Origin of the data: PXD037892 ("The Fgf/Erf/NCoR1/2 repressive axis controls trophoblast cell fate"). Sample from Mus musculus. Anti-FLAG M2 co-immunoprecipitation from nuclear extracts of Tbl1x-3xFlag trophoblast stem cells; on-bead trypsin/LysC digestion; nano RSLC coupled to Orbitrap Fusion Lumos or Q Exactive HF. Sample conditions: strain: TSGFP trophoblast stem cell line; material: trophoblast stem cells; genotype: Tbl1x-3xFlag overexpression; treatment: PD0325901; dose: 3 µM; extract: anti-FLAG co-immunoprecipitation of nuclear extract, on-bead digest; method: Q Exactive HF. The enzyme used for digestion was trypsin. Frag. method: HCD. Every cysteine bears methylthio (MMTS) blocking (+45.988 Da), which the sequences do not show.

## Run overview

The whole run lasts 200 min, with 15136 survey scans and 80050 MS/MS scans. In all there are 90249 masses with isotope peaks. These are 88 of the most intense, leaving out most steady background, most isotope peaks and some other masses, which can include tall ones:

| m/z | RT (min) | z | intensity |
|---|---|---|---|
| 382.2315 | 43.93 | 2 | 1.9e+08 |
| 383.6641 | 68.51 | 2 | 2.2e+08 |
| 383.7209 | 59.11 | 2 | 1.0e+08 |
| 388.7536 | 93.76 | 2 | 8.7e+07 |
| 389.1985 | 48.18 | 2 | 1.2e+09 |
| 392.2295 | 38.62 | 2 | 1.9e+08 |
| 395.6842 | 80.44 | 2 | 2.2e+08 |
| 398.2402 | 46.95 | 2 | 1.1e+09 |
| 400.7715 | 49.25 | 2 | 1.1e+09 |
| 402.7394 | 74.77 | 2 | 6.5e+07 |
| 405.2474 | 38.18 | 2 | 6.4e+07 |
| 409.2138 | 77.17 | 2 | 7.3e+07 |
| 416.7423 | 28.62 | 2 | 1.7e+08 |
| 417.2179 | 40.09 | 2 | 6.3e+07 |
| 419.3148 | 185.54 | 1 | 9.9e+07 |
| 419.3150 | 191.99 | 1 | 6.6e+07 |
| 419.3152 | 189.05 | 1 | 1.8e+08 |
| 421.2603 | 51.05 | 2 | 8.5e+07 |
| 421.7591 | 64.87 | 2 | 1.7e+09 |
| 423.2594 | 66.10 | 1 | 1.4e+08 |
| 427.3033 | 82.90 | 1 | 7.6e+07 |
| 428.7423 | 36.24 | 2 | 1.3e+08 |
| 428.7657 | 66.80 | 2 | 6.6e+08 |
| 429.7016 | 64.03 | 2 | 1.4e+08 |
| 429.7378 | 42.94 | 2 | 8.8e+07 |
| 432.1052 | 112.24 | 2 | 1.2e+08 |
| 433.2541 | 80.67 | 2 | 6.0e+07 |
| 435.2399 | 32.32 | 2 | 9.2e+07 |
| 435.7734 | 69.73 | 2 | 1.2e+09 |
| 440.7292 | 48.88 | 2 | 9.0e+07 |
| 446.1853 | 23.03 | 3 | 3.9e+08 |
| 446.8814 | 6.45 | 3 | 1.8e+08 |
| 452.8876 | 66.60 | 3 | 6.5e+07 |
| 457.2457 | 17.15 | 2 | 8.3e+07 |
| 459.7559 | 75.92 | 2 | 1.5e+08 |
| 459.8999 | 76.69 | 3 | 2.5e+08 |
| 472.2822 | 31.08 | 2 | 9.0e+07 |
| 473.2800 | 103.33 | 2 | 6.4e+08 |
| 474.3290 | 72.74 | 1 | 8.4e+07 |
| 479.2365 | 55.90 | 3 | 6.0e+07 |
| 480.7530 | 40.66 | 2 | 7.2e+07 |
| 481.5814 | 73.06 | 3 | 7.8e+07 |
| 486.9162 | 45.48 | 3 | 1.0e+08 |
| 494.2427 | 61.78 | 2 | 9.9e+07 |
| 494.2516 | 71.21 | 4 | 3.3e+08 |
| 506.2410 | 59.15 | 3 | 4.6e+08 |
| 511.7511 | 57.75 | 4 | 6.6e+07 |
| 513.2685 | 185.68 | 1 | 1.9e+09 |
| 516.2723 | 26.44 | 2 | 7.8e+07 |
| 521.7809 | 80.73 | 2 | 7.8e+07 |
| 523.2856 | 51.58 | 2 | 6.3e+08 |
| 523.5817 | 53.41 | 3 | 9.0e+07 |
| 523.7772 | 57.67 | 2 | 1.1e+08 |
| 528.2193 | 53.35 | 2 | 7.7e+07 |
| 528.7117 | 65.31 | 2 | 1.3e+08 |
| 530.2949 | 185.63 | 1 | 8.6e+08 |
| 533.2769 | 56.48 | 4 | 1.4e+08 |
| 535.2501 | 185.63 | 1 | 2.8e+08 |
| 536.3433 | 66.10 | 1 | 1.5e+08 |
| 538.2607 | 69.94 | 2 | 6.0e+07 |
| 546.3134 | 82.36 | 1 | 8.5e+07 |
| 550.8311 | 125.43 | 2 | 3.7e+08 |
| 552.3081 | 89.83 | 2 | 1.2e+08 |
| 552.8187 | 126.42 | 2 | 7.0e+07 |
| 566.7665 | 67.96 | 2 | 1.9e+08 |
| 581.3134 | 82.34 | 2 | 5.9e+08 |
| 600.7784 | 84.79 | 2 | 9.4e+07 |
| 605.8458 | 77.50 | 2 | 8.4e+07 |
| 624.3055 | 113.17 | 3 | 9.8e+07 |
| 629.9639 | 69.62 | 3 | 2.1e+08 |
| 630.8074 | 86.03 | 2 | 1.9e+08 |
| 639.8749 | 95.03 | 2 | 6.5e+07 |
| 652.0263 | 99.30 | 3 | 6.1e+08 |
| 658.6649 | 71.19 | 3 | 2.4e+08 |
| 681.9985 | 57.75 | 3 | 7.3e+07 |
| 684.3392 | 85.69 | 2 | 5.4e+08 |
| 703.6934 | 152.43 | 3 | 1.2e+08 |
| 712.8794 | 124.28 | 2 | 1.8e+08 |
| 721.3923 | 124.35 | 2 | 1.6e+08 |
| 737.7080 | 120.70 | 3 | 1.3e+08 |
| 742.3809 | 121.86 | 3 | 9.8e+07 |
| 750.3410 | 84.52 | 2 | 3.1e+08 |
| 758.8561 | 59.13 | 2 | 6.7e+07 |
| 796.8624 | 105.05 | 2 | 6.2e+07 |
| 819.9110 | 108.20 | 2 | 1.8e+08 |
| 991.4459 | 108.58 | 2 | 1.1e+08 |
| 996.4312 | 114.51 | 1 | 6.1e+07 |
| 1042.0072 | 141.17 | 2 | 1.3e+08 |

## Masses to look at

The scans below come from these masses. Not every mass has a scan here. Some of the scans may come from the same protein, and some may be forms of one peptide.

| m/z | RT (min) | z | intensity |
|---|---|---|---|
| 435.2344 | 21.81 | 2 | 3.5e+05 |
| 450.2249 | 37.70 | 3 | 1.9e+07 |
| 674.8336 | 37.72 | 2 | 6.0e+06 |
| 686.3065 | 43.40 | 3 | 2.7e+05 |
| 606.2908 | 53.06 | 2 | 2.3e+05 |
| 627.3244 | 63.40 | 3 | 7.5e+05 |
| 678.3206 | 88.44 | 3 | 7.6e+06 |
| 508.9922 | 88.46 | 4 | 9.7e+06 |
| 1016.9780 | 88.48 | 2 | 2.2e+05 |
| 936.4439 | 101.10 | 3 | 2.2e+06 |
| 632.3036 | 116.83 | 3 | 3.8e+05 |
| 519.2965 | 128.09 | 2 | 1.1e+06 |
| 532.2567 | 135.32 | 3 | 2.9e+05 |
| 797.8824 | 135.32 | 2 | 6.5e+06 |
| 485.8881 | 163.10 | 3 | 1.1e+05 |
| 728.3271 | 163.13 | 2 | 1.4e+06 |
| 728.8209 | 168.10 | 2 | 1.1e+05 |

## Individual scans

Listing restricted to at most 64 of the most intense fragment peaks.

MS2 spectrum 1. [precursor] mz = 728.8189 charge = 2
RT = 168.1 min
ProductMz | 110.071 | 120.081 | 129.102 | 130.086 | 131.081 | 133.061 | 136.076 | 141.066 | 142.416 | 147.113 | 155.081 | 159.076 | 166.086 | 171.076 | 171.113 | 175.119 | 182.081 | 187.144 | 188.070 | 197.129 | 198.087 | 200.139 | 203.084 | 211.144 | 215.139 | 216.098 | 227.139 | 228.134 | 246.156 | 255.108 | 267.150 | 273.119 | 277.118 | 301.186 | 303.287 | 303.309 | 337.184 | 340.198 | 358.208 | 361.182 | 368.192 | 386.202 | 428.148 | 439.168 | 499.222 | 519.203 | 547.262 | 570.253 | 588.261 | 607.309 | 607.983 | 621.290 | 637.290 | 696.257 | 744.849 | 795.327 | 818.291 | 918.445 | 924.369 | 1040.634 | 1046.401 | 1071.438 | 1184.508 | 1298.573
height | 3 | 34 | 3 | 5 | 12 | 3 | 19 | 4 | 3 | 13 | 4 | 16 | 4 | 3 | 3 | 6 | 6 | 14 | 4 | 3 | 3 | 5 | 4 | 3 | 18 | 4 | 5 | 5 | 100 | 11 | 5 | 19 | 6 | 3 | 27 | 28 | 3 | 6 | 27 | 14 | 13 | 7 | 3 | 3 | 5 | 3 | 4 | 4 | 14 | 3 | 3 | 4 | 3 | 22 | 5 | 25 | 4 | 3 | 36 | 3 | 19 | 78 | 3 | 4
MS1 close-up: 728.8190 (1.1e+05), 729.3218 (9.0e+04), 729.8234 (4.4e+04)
Match: GTGGIFEVCWN(deam)AR
Probability correct: 99%
Could also be: none in contention
Protein: F-box-like/WD repeat-containing protein TBL1X (Tbl1x, Q9QXE7)
Assignments: {"immonium F": 120.081, "a2": 131.081, "b2-H2O": 141.066, "b2": 159.076, "internal-GI": 171.113, "y1": 175.119, "b3-H2O": 198.087, "b3": 216.098, "internal-GGI": 228.134, "y2": 246.156, "b4-H2O": 255.108, "b4": 273.119, "internal-FE": 277.118, "a5": 358.208, "y3": 361.182, "b5-H2O": 368.192, "b5": 386.202, "y4": 547.262, "y5": 696.257, "y6": 795.327, "y7": 924.369, "y8": 1071.438, "y11": 1298.573}

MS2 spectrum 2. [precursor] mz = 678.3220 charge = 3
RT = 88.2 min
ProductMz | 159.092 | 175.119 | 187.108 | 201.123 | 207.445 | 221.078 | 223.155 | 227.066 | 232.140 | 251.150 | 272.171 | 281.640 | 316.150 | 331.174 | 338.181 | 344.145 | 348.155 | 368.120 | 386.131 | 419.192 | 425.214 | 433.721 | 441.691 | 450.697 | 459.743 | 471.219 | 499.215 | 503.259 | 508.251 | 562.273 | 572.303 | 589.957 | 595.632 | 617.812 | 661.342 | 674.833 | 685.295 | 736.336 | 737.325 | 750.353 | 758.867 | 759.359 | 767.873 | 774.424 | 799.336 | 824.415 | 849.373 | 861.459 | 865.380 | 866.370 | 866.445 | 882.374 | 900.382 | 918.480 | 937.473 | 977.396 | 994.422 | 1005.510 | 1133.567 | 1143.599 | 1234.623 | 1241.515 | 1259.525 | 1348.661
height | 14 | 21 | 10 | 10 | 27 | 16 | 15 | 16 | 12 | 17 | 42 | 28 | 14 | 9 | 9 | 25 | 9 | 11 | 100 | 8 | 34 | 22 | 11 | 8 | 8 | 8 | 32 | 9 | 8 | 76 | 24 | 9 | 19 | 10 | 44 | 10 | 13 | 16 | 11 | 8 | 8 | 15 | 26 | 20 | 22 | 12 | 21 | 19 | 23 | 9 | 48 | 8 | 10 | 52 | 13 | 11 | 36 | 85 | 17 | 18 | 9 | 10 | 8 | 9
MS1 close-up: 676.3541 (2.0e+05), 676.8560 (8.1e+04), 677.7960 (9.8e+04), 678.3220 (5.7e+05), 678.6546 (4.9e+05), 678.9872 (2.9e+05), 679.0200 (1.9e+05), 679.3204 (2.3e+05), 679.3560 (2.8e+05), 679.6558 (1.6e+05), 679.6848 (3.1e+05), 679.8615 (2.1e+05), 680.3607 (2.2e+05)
Match: CVHIWNTQSGSLVHSYR
Probability correct: 99%
Could also be: none in contention
Protein: F-box-like/WD repeat-containing protein TBL1X (Tbl1x, Q9QXE7)
Assignments: {"immonium W": 159.092, "y1": 175.119, "internal-SL": 201.123, "a2": 221.078, "internal-HI-CO": 223.155, "internal-HI": 251.150, "y4++": 281.640, "y5++": 331.174, "y2": 338.181, "b3-H2O": 368.120, "b3": 386.131, "y3": 425.214, "b7-H2O++": 441.691, "b7++": 450.697, "y8++": 459.743, "a4": 471.219, "b4": 499.215, "y9++": 503.259, "y4": 562.273, "y15+++": 595.632, "y11++": 617.812, "y5": 661.342, "y12++": 674.833, "b5": 685.295, "y13-H2O++": 758.867, "y13-NH3++": 759.359, "y13++": 767.873, "y6": 774.424, "b6": 799.336, "y14++": 824.415, "y7": 861.459, "b7-H2O": 882.374, "b7": 900.382, "y8": 918.480, "y9": 1005.510, "y10": 1133.567, "y11": 1234.623, "b11-H2O": 1241.515, "b11": 1259.525, "y12": 1348.661}

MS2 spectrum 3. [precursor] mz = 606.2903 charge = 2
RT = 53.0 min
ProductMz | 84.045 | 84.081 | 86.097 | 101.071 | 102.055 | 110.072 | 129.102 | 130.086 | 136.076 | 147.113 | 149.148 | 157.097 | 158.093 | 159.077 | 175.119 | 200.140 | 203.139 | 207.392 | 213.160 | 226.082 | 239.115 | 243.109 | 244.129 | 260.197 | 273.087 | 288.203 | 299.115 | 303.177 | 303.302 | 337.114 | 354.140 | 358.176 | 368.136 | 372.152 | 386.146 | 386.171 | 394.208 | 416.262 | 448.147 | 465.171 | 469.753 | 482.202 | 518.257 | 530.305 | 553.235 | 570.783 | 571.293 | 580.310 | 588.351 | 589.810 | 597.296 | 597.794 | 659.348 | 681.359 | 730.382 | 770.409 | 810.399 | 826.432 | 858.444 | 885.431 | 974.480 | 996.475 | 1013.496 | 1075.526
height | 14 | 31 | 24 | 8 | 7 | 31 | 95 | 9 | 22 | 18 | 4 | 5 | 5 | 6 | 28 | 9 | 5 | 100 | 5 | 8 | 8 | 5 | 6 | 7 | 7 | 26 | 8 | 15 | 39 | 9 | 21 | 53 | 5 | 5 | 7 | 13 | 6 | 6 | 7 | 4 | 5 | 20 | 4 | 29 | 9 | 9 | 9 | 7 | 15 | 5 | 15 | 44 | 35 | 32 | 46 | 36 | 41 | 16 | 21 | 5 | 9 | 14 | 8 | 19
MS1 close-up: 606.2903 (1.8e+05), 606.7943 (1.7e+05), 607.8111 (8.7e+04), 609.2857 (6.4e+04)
Match: (pyro)-QNQQAENLQR
Probability correct: 99%
Could also be: none in contention
Protein: Suppressor of SWI4 1 homolog (Ppan, Q91YU8)
Assignments: {"a1": 84.045, "immonium L/I": 86.097, "immonium Q": 101.071, "immonium E": 102.055, "y1-NH3": 158.093, "y1": 175.119, "b2": 226.082, "y2": 303.177, "b3-NH3": 337.114, "b3": 354.140, "y3": 416.262, "b4-NH3": 465.171, "b4": 482.202, "y4": 530.305, "b5": 553.235, "y5": 659.348, "y6": 730.382, "y7": 858.444}

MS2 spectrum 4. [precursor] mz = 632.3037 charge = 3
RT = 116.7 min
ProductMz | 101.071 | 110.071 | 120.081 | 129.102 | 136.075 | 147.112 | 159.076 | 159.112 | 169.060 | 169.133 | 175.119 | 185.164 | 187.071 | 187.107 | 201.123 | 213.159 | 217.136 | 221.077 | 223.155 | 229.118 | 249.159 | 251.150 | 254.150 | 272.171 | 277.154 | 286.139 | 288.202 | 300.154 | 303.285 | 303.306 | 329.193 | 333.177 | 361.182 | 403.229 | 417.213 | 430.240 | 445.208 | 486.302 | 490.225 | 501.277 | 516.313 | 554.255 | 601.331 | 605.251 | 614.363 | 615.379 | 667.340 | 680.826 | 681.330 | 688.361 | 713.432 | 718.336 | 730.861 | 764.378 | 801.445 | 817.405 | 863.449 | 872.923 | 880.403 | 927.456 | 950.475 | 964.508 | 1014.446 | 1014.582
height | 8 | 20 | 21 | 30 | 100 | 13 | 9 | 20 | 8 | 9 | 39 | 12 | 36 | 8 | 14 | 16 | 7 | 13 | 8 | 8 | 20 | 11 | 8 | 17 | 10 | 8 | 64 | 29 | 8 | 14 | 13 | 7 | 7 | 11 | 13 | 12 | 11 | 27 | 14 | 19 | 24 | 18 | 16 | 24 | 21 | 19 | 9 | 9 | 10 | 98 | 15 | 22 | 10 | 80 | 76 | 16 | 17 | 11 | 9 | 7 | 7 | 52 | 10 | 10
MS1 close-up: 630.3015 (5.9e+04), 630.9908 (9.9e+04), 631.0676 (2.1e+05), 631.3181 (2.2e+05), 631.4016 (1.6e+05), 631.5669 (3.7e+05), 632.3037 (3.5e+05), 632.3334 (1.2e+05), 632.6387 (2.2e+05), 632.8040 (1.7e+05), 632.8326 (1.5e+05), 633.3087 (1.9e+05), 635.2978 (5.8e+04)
Match: GDKVGASASDGSVCVLDLR
Probability correct: 90%
Could also be: none in contention
Protein: F-box-like/WD repeat-containing protein TBL1X (Tbl1x, Q9QXE7) (or a close relative)
Assignments: {"y1": 175.119, "y2": 288.202, "y3": 403.229, "y4": 516.313, "y5": 615.379, "y6": 764.378, "y7": 863.449, "y8": 950.475, "b12-H2O": 1014.446}
Likely also present: EGLYLSDTLPR (2+), giving b2 187.071, y2 272.171, b3 300.154, y4 486.302, y5 601.331, y6 688.361, y7 801.445, y8 964.508

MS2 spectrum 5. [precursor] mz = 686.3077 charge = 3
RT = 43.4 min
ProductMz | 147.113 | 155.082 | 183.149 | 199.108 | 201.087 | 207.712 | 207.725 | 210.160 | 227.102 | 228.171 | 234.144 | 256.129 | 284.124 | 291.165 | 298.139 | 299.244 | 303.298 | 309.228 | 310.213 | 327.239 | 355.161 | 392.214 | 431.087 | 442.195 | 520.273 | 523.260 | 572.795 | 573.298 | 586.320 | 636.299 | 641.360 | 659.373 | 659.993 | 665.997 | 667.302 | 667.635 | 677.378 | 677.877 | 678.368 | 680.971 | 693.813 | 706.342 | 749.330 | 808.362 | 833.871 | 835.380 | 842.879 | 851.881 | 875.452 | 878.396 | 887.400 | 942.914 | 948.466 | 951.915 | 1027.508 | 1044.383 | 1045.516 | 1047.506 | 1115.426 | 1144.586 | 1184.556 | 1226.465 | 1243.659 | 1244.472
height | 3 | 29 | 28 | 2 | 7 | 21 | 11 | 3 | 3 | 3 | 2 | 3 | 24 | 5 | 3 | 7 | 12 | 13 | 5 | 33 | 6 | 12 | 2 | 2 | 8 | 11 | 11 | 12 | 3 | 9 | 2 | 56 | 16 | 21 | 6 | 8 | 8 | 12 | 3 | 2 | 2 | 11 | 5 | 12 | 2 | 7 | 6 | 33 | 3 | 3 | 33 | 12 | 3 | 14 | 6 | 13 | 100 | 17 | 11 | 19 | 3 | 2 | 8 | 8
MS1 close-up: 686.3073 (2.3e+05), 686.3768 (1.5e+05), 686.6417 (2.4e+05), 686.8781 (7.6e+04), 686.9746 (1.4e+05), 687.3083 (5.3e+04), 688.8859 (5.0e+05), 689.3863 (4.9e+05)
Match: GPEASTQDSHGDTDPGLTGSK
Probability correct: 99%
Could also be: none in contention
Protein: Condensin complex subunit 1 (Ncapd2, Q8K2Z4)
Assignments: {"y1": 147.113, "b2": 155.082, "y2": 234.144, "a3": 256.129, "b3": 284.124, "y3": 291.165, "internal-PEA": 298.139, "b4": 355.161, "y4": 392.214, "b5": 442.195, "y13++": 636.299, "y7-H2O": 641.360, "y7": 659.373, "y20+++": 667.302, "y20+++ M+1": 667.635, "y14++": 693.813, "y15-NH3++": 749.330, "y16++": 808.362, "y17-H2O++": 842.879, "y17++": 851.881, "y9": 875.452, "y18-H2O++": 878.396, "y18++": 887.400, "y19-H2O++": 942.914, "y19++": 951.915, "y11": 1047.506, "y12": 1184.556}
Likely also present: KVVPLEADGGTTGK (2+), giving b2 228.171, b3 327.239, y6 520.273, y8 706.342, y9 835.380, y10 948.466, y11 1045.516, y12 1144.586, y13 1243.659

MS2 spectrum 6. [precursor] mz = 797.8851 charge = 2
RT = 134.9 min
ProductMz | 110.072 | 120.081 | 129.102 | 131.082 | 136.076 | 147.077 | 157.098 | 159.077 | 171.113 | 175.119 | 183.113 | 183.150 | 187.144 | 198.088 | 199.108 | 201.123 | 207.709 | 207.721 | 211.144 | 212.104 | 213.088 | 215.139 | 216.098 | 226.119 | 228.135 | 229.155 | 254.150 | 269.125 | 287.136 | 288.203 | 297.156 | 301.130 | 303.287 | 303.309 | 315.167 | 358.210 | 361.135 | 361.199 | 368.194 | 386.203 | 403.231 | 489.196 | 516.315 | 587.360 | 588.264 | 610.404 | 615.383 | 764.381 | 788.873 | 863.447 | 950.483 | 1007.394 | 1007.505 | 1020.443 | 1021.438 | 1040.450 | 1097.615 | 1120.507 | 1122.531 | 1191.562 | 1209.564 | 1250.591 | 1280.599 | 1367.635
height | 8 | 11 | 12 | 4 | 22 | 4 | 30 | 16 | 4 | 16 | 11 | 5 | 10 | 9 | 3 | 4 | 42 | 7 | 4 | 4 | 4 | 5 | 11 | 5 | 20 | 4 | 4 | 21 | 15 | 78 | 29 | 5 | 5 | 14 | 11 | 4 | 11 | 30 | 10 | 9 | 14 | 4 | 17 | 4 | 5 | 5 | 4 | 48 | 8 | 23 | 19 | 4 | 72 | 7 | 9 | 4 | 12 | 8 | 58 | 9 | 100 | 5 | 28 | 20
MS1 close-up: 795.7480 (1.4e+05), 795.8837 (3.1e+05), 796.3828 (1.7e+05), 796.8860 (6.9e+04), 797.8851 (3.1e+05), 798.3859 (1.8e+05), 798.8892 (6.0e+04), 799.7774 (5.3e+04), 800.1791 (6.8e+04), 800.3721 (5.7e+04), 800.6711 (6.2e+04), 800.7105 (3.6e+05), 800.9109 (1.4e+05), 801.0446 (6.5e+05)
Compared with scan 4, this peptide measures about 300.13 Da lighter. Recurring here: scan 4's y1, y2, y3, y4, y5, y6, y7 and y8.
Match: VGASASDGSVCVLDLR
Probability correct: 99%
Could also be: none in contention
Protein: F-box-like/WD repeat-containing protein TBL1X (Tbl1x, Q9QXE7) (or a close relative)
Assignments: {"a2": 129.102, "internal-AS-CO": 131.082, "b2": 157.098, "internal-AS": 159.077, "y1": 175.119, "internal-GAS-H2O": 198.088, "internal-GAS": 216.098, "b3": 228.135, "internal-GASA": 287.136, "y2": 288.203, "b4-H2O": 297.156, "b4": 315.167, "a5": 358.210, "internal-SASD": 361.135, "b5-H2O": 368.194, "b5": 386.203, "y3": 403.231, "y4": 516.315, "b7": 588.264, "y5": 615.383, "y6": 764.381, "precursor-H2O++": 788.873, "y7": 863.447, "y8": 950.483, "y9": 1007.505, "y10": 1122.531, "y11-H2O": 1191.562, "y11": 1209.564, "y12": 1280.599, "y13": 1367.635}

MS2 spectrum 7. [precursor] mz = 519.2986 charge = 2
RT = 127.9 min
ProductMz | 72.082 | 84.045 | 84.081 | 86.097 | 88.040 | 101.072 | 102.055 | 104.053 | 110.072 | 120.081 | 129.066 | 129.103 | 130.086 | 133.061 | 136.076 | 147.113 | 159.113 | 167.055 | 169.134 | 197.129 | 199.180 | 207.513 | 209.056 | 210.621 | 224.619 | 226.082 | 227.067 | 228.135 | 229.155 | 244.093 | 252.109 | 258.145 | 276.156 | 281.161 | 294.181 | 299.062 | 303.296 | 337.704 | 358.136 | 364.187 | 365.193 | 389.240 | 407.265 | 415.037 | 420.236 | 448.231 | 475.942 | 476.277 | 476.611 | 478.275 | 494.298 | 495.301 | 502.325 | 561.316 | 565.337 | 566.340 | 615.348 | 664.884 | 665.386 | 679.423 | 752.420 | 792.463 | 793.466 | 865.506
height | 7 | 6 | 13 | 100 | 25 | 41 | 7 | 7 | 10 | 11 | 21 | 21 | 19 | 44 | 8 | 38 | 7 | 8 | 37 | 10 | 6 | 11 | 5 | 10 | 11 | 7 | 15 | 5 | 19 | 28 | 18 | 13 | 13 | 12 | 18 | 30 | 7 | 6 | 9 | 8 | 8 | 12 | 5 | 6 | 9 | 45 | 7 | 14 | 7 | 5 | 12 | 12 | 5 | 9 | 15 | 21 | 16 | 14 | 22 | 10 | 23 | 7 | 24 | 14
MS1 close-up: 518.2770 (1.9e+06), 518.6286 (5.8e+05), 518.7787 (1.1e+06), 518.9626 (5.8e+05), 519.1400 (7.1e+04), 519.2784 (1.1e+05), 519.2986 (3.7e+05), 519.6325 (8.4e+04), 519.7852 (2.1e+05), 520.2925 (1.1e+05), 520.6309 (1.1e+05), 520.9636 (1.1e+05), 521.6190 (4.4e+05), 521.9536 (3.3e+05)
Match: SLYIATIEK
Probability correct: 99%
Could also be: none in contention
Protein: Helicase POLQ-like (Helq, Q2VPA6)
Assignments: {"immonium E-H2O": 84.045, "immonium K-NH3": 84.081, "immonium L/I": 86.097, "immonium E": 102.055, "y1-H2O": 129.103, "y1-NH3": 130.086, "immonium Y": 136.076, "y1": 147.113, "y2-H2O": 258.145, "y2": 276.156, "y6++": 337.704, "b3": 364.187, "y3": 389.240}

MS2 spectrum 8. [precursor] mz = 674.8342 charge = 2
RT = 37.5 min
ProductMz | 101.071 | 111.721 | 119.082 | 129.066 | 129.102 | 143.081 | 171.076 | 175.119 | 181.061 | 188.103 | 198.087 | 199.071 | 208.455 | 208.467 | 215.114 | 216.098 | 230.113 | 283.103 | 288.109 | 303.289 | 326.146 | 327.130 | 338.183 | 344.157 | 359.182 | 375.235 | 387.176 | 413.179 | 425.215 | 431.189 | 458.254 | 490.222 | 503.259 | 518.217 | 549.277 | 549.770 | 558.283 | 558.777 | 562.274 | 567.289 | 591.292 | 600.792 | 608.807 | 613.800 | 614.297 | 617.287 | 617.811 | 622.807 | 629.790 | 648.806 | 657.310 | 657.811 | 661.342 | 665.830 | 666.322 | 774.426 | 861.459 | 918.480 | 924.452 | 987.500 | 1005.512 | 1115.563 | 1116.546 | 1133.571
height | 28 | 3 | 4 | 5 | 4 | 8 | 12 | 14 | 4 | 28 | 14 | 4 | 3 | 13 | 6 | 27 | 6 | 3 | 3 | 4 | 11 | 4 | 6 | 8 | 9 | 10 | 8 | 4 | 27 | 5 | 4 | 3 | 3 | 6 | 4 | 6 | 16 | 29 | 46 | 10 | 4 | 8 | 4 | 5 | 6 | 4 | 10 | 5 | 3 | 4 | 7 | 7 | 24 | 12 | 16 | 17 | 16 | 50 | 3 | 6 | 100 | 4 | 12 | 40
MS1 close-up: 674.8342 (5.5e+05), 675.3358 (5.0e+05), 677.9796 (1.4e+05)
Compared with scan 2, the neutral mass is about 684.29 Da lighter. Shared peaks include that scan's y5, y6, y7, y8, y9, y9++, y10 and y11++. Shifted by that mass: that scan's b7 to 216.098 (b2 here).
Match: NTQSGSLVHSYR
Probability correct: 99%
Could also be: none in contention
Protein: F-box-like/WD repeat-containing protein TBL1X (Tbl1x, Q9QXE7)
Assignments: {"immonium Q": 101.071, "y1": 175.119, "a2": 188.103, "b2-H2O": 198.087, "b2-NH3": 199.071, "b2": 216.098, "internal-TQ": 230.113, "b3-H2O": 326.146, "b3-NH3": 327.130, "y2": 338.183, "b3": 344.157, "b4-H2O": 413.179, "y3": 425.215, "b4": 431.189, "y9++": 503.259, "y10-H2O++": 558.283, "y10-NH3++": 558.777, "y4": 562.274, "y10++": 567.289, "y11-H2O++": 608.807, "y11++": 617.811, "y5": 661.342, "precursor-H2O++": 665.830, "precursor-NH3++": 666.322, "y6": 774.426, "y7": 861.459, "y8": 918.480, "b9": 924.452, "y9-H2O": 987.500, "y9": 1005.512, "y10-H2O": 1115.563, "y10-NH3": 1116.546, "y10": 1133.571}

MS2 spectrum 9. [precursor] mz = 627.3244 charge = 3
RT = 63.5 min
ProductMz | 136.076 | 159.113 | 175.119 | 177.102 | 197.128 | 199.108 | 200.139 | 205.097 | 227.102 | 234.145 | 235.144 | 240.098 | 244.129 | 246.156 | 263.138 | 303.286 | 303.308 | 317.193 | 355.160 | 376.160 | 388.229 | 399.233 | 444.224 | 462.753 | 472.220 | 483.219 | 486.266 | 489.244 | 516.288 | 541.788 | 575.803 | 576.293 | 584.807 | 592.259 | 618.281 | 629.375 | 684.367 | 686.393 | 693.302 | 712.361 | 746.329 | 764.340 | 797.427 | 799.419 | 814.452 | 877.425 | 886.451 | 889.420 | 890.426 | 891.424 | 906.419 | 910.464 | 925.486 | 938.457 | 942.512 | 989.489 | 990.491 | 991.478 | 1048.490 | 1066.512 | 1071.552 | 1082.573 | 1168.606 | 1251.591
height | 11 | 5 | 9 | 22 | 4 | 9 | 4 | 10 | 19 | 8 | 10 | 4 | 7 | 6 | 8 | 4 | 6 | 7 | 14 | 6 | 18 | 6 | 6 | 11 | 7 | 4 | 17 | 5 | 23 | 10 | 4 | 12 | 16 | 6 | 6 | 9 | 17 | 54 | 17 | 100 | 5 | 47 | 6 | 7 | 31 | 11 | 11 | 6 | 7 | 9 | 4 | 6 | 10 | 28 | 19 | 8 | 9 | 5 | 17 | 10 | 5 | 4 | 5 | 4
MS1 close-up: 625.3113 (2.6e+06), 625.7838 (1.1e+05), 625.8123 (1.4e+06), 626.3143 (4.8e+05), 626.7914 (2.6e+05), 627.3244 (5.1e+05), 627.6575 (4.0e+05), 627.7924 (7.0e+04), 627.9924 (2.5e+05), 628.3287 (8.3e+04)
Match: RLESPEPEQQGLQAAAR
Probability correct: 99%
Could also be: none in contention
Protein: Protein PIMREG (Pimreg, Q8BFY7)
Assignments: {"y1": 175.119, "internal-PE-CO": 199.108, "internal-PE": 227.102, "y2": 246.156, "y3": 317.193, "internal-PEQ": 355.160, "y4": 388.229, "b3": 399.233, "internal-PEQQ": 483.219, "b4": 486.266, "y5": 516.288, "y11-H2O++": 575.803, "y11-NH3++": 576.293, "y11++": 584.807, "y6": 629.375, "a6": 684.367, "y7": 686.393, "b6": 712.361, "y8-NH3": 797.427, "y8": 814.452, "a8": 910.464, "y9-NH3": 925.486, "b8": 938.457, "y9": 942.512, "b9": 1066.512, "y10": 1071.552, "y11": 1168.606, "b11": 1251.591}

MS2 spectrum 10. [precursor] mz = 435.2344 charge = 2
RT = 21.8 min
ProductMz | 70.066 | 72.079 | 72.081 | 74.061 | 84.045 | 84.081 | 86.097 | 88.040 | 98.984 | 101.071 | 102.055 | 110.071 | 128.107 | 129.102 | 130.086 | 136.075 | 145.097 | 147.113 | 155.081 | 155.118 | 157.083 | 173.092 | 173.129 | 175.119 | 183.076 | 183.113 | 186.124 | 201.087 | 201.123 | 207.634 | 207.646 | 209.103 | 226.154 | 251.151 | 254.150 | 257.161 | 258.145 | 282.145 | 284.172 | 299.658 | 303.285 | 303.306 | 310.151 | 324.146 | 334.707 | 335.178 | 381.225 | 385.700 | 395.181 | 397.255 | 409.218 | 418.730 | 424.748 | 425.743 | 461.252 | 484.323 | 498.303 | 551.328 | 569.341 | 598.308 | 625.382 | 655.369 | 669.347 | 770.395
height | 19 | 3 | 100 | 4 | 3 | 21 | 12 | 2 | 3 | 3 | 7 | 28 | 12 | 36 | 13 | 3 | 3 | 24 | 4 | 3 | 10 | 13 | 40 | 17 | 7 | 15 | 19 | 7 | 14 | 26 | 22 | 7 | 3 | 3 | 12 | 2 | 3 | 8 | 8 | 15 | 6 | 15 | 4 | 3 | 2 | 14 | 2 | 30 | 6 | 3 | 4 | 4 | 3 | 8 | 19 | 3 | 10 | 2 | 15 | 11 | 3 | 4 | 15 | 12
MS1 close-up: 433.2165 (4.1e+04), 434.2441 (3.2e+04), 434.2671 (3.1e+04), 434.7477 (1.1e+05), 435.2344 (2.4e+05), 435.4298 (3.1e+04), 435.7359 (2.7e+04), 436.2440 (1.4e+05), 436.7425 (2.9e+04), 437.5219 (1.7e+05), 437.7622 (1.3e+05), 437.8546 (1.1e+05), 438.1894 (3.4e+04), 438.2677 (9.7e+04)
Match: VTAHWQK
Probability correct: 98%
Could also be: none in contention
Protein: Leucine-rich repeat and WD repeat-containing protein 1 (LRWD1, Q8BUI3)
Assignments: {"immonium V": 72.081, "immonium T": 74.061, "immonium Q-NH3": 84.045, "immonium K-NH3": 84.081, "immonium Q": 101.071, "immonium H": 110.071, "y1-H2O": 129.102, "y1-NH3": 130.086, "internal-TA-CO": 145.097, "y1": 147.113, "internal-TA-H2O": 155.081, "internal-TA": 173.092, "a2": 173.129, "b2-H2O": 183.113, "b2": 201.123, "internal-AH": 209.103, "b3-H2O": 254.150, "y2-H2O": 257.161, "y2-NH3": 258.145, "y4++": 299.658, "internal-TAH": 310.151, "internal-HW": 324.146, "y5++": 335.178, "a4": 381.225, "y6++": 385.700, "internal-AHW": 395.181, "b4": 409.218, "y3": 461.252, "y4": 598.308, "y5": 669.347, "y6": 770.395}

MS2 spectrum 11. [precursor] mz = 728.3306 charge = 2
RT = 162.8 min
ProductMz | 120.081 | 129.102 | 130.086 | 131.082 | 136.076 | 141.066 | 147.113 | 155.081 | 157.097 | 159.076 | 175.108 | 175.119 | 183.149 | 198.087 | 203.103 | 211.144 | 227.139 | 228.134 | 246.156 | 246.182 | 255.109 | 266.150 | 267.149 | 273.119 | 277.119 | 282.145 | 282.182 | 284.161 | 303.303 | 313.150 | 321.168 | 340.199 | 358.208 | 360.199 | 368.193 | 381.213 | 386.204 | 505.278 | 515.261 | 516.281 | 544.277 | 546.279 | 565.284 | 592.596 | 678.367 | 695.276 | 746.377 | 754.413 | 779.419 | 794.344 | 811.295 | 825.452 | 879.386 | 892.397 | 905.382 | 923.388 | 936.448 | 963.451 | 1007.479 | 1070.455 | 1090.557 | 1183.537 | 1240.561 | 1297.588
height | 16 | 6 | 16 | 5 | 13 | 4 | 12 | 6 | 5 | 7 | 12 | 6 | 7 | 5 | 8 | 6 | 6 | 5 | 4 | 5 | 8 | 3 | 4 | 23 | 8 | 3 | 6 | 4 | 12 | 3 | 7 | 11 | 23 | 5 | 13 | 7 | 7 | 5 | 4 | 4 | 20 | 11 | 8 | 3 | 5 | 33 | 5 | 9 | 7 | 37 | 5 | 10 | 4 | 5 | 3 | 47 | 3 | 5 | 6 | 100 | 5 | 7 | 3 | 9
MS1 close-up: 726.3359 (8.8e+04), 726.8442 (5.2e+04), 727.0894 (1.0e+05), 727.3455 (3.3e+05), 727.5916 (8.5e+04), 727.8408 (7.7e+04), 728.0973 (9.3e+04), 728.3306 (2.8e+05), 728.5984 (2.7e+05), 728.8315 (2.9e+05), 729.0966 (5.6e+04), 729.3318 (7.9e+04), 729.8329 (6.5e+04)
Against scan 1, the neutral mass is about 0.98 Da lighter. The peaks in common include scan 1's b2, b4, b5, y1 and y2. Moved by the same mass: that scan's y3 to 360.199, y4 to 546.279, y5 to 695.276, y6 to 794.344, y7 to 923.388.
Match: GTGGIFEVCWNAR
Probability correct: 99%
Could also be: none in contention
Protein: F-box-like/WD repeat-containing protein TBL1X (Tbl1x, Q9QXE7)
Assignments: {"immonium F": 120.081, "a2": 131.082, "b2-H2O": 141.066, "b2": 159.076, "y1": 175.119, "b3-H2O": 198.087, "internal-GGI": 228.134, "y2": 246.156, "b4-H2O": 255.109, "b4": 273.119, "internal-FE": 277.119, "a5": 358.208, "y3": 360.199, "b5-H2O": 368.193, "b5": 386.204, "b6-H2O": 515.261, "y4": 546.279, "y5": 695.276, "y6": 794.344, "y7-H2O": 905.382, "y7": 923.388, "y8": 1070.455, "y9": 1183.537, "y10": 1240.561, "y11": 1297.588}

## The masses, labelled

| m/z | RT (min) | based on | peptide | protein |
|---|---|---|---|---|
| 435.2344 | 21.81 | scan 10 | VTAHWQK | LRWD1 |
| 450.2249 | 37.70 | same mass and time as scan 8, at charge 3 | NTQSGSLVHSYR | Tbl1x |
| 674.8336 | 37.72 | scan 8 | NTQSGSLVHSYR | Tbl1x |
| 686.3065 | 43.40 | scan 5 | GPEASTQDSHGDTDPGLTGSK | Ncapd2 |
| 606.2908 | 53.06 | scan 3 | (pyro)-QNQQAENLQR | Ppan |
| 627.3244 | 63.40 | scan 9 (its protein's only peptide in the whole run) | RLESPEPEQQGLQAAAR | Pimreg (rests on one peptide) |
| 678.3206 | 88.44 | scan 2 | CVHIWNTQSGSLVHSYR | Tbl1x |
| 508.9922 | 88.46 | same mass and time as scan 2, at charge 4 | CVHIWNTQSGSLVHSYR | Tbl1x |
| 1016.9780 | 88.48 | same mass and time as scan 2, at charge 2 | CVHIWNTQSGSLVHSYR | Tbl1x |
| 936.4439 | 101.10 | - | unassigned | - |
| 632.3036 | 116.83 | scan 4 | GDKVGASASDGSVCVLDLR | Tbl1x (or a close relative) |
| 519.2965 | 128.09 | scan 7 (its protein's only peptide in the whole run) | SLYIATIEK | Helq (rests on one peptide) |
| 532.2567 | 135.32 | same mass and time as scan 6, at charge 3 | VGASASDGSVCVLDLR | Tbl1x (or a close relative) |
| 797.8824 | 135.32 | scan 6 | VGASASDGSVCVLDLR | Tbl1x (or a close relative) |
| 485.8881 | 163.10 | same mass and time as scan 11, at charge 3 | GTGGIFEVCWNAR | Tbl1x |
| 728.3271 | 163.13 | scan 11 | GTGGIFEVCWNAR | Tbl1x |
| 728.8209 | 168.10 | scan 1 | GTGGIFEVCWN(deam)AR | Tbl1x |

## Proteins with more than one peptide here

- Scans 1, 2, 4, 6, 8 and 11: 5 peptides of F-box-like/WD repeat-containing protein TBL1X (Tbl1x, Q9QXE7). These scans cover residues 478-526 of its 527 residues. 2 of the peptides could also come from a close relative.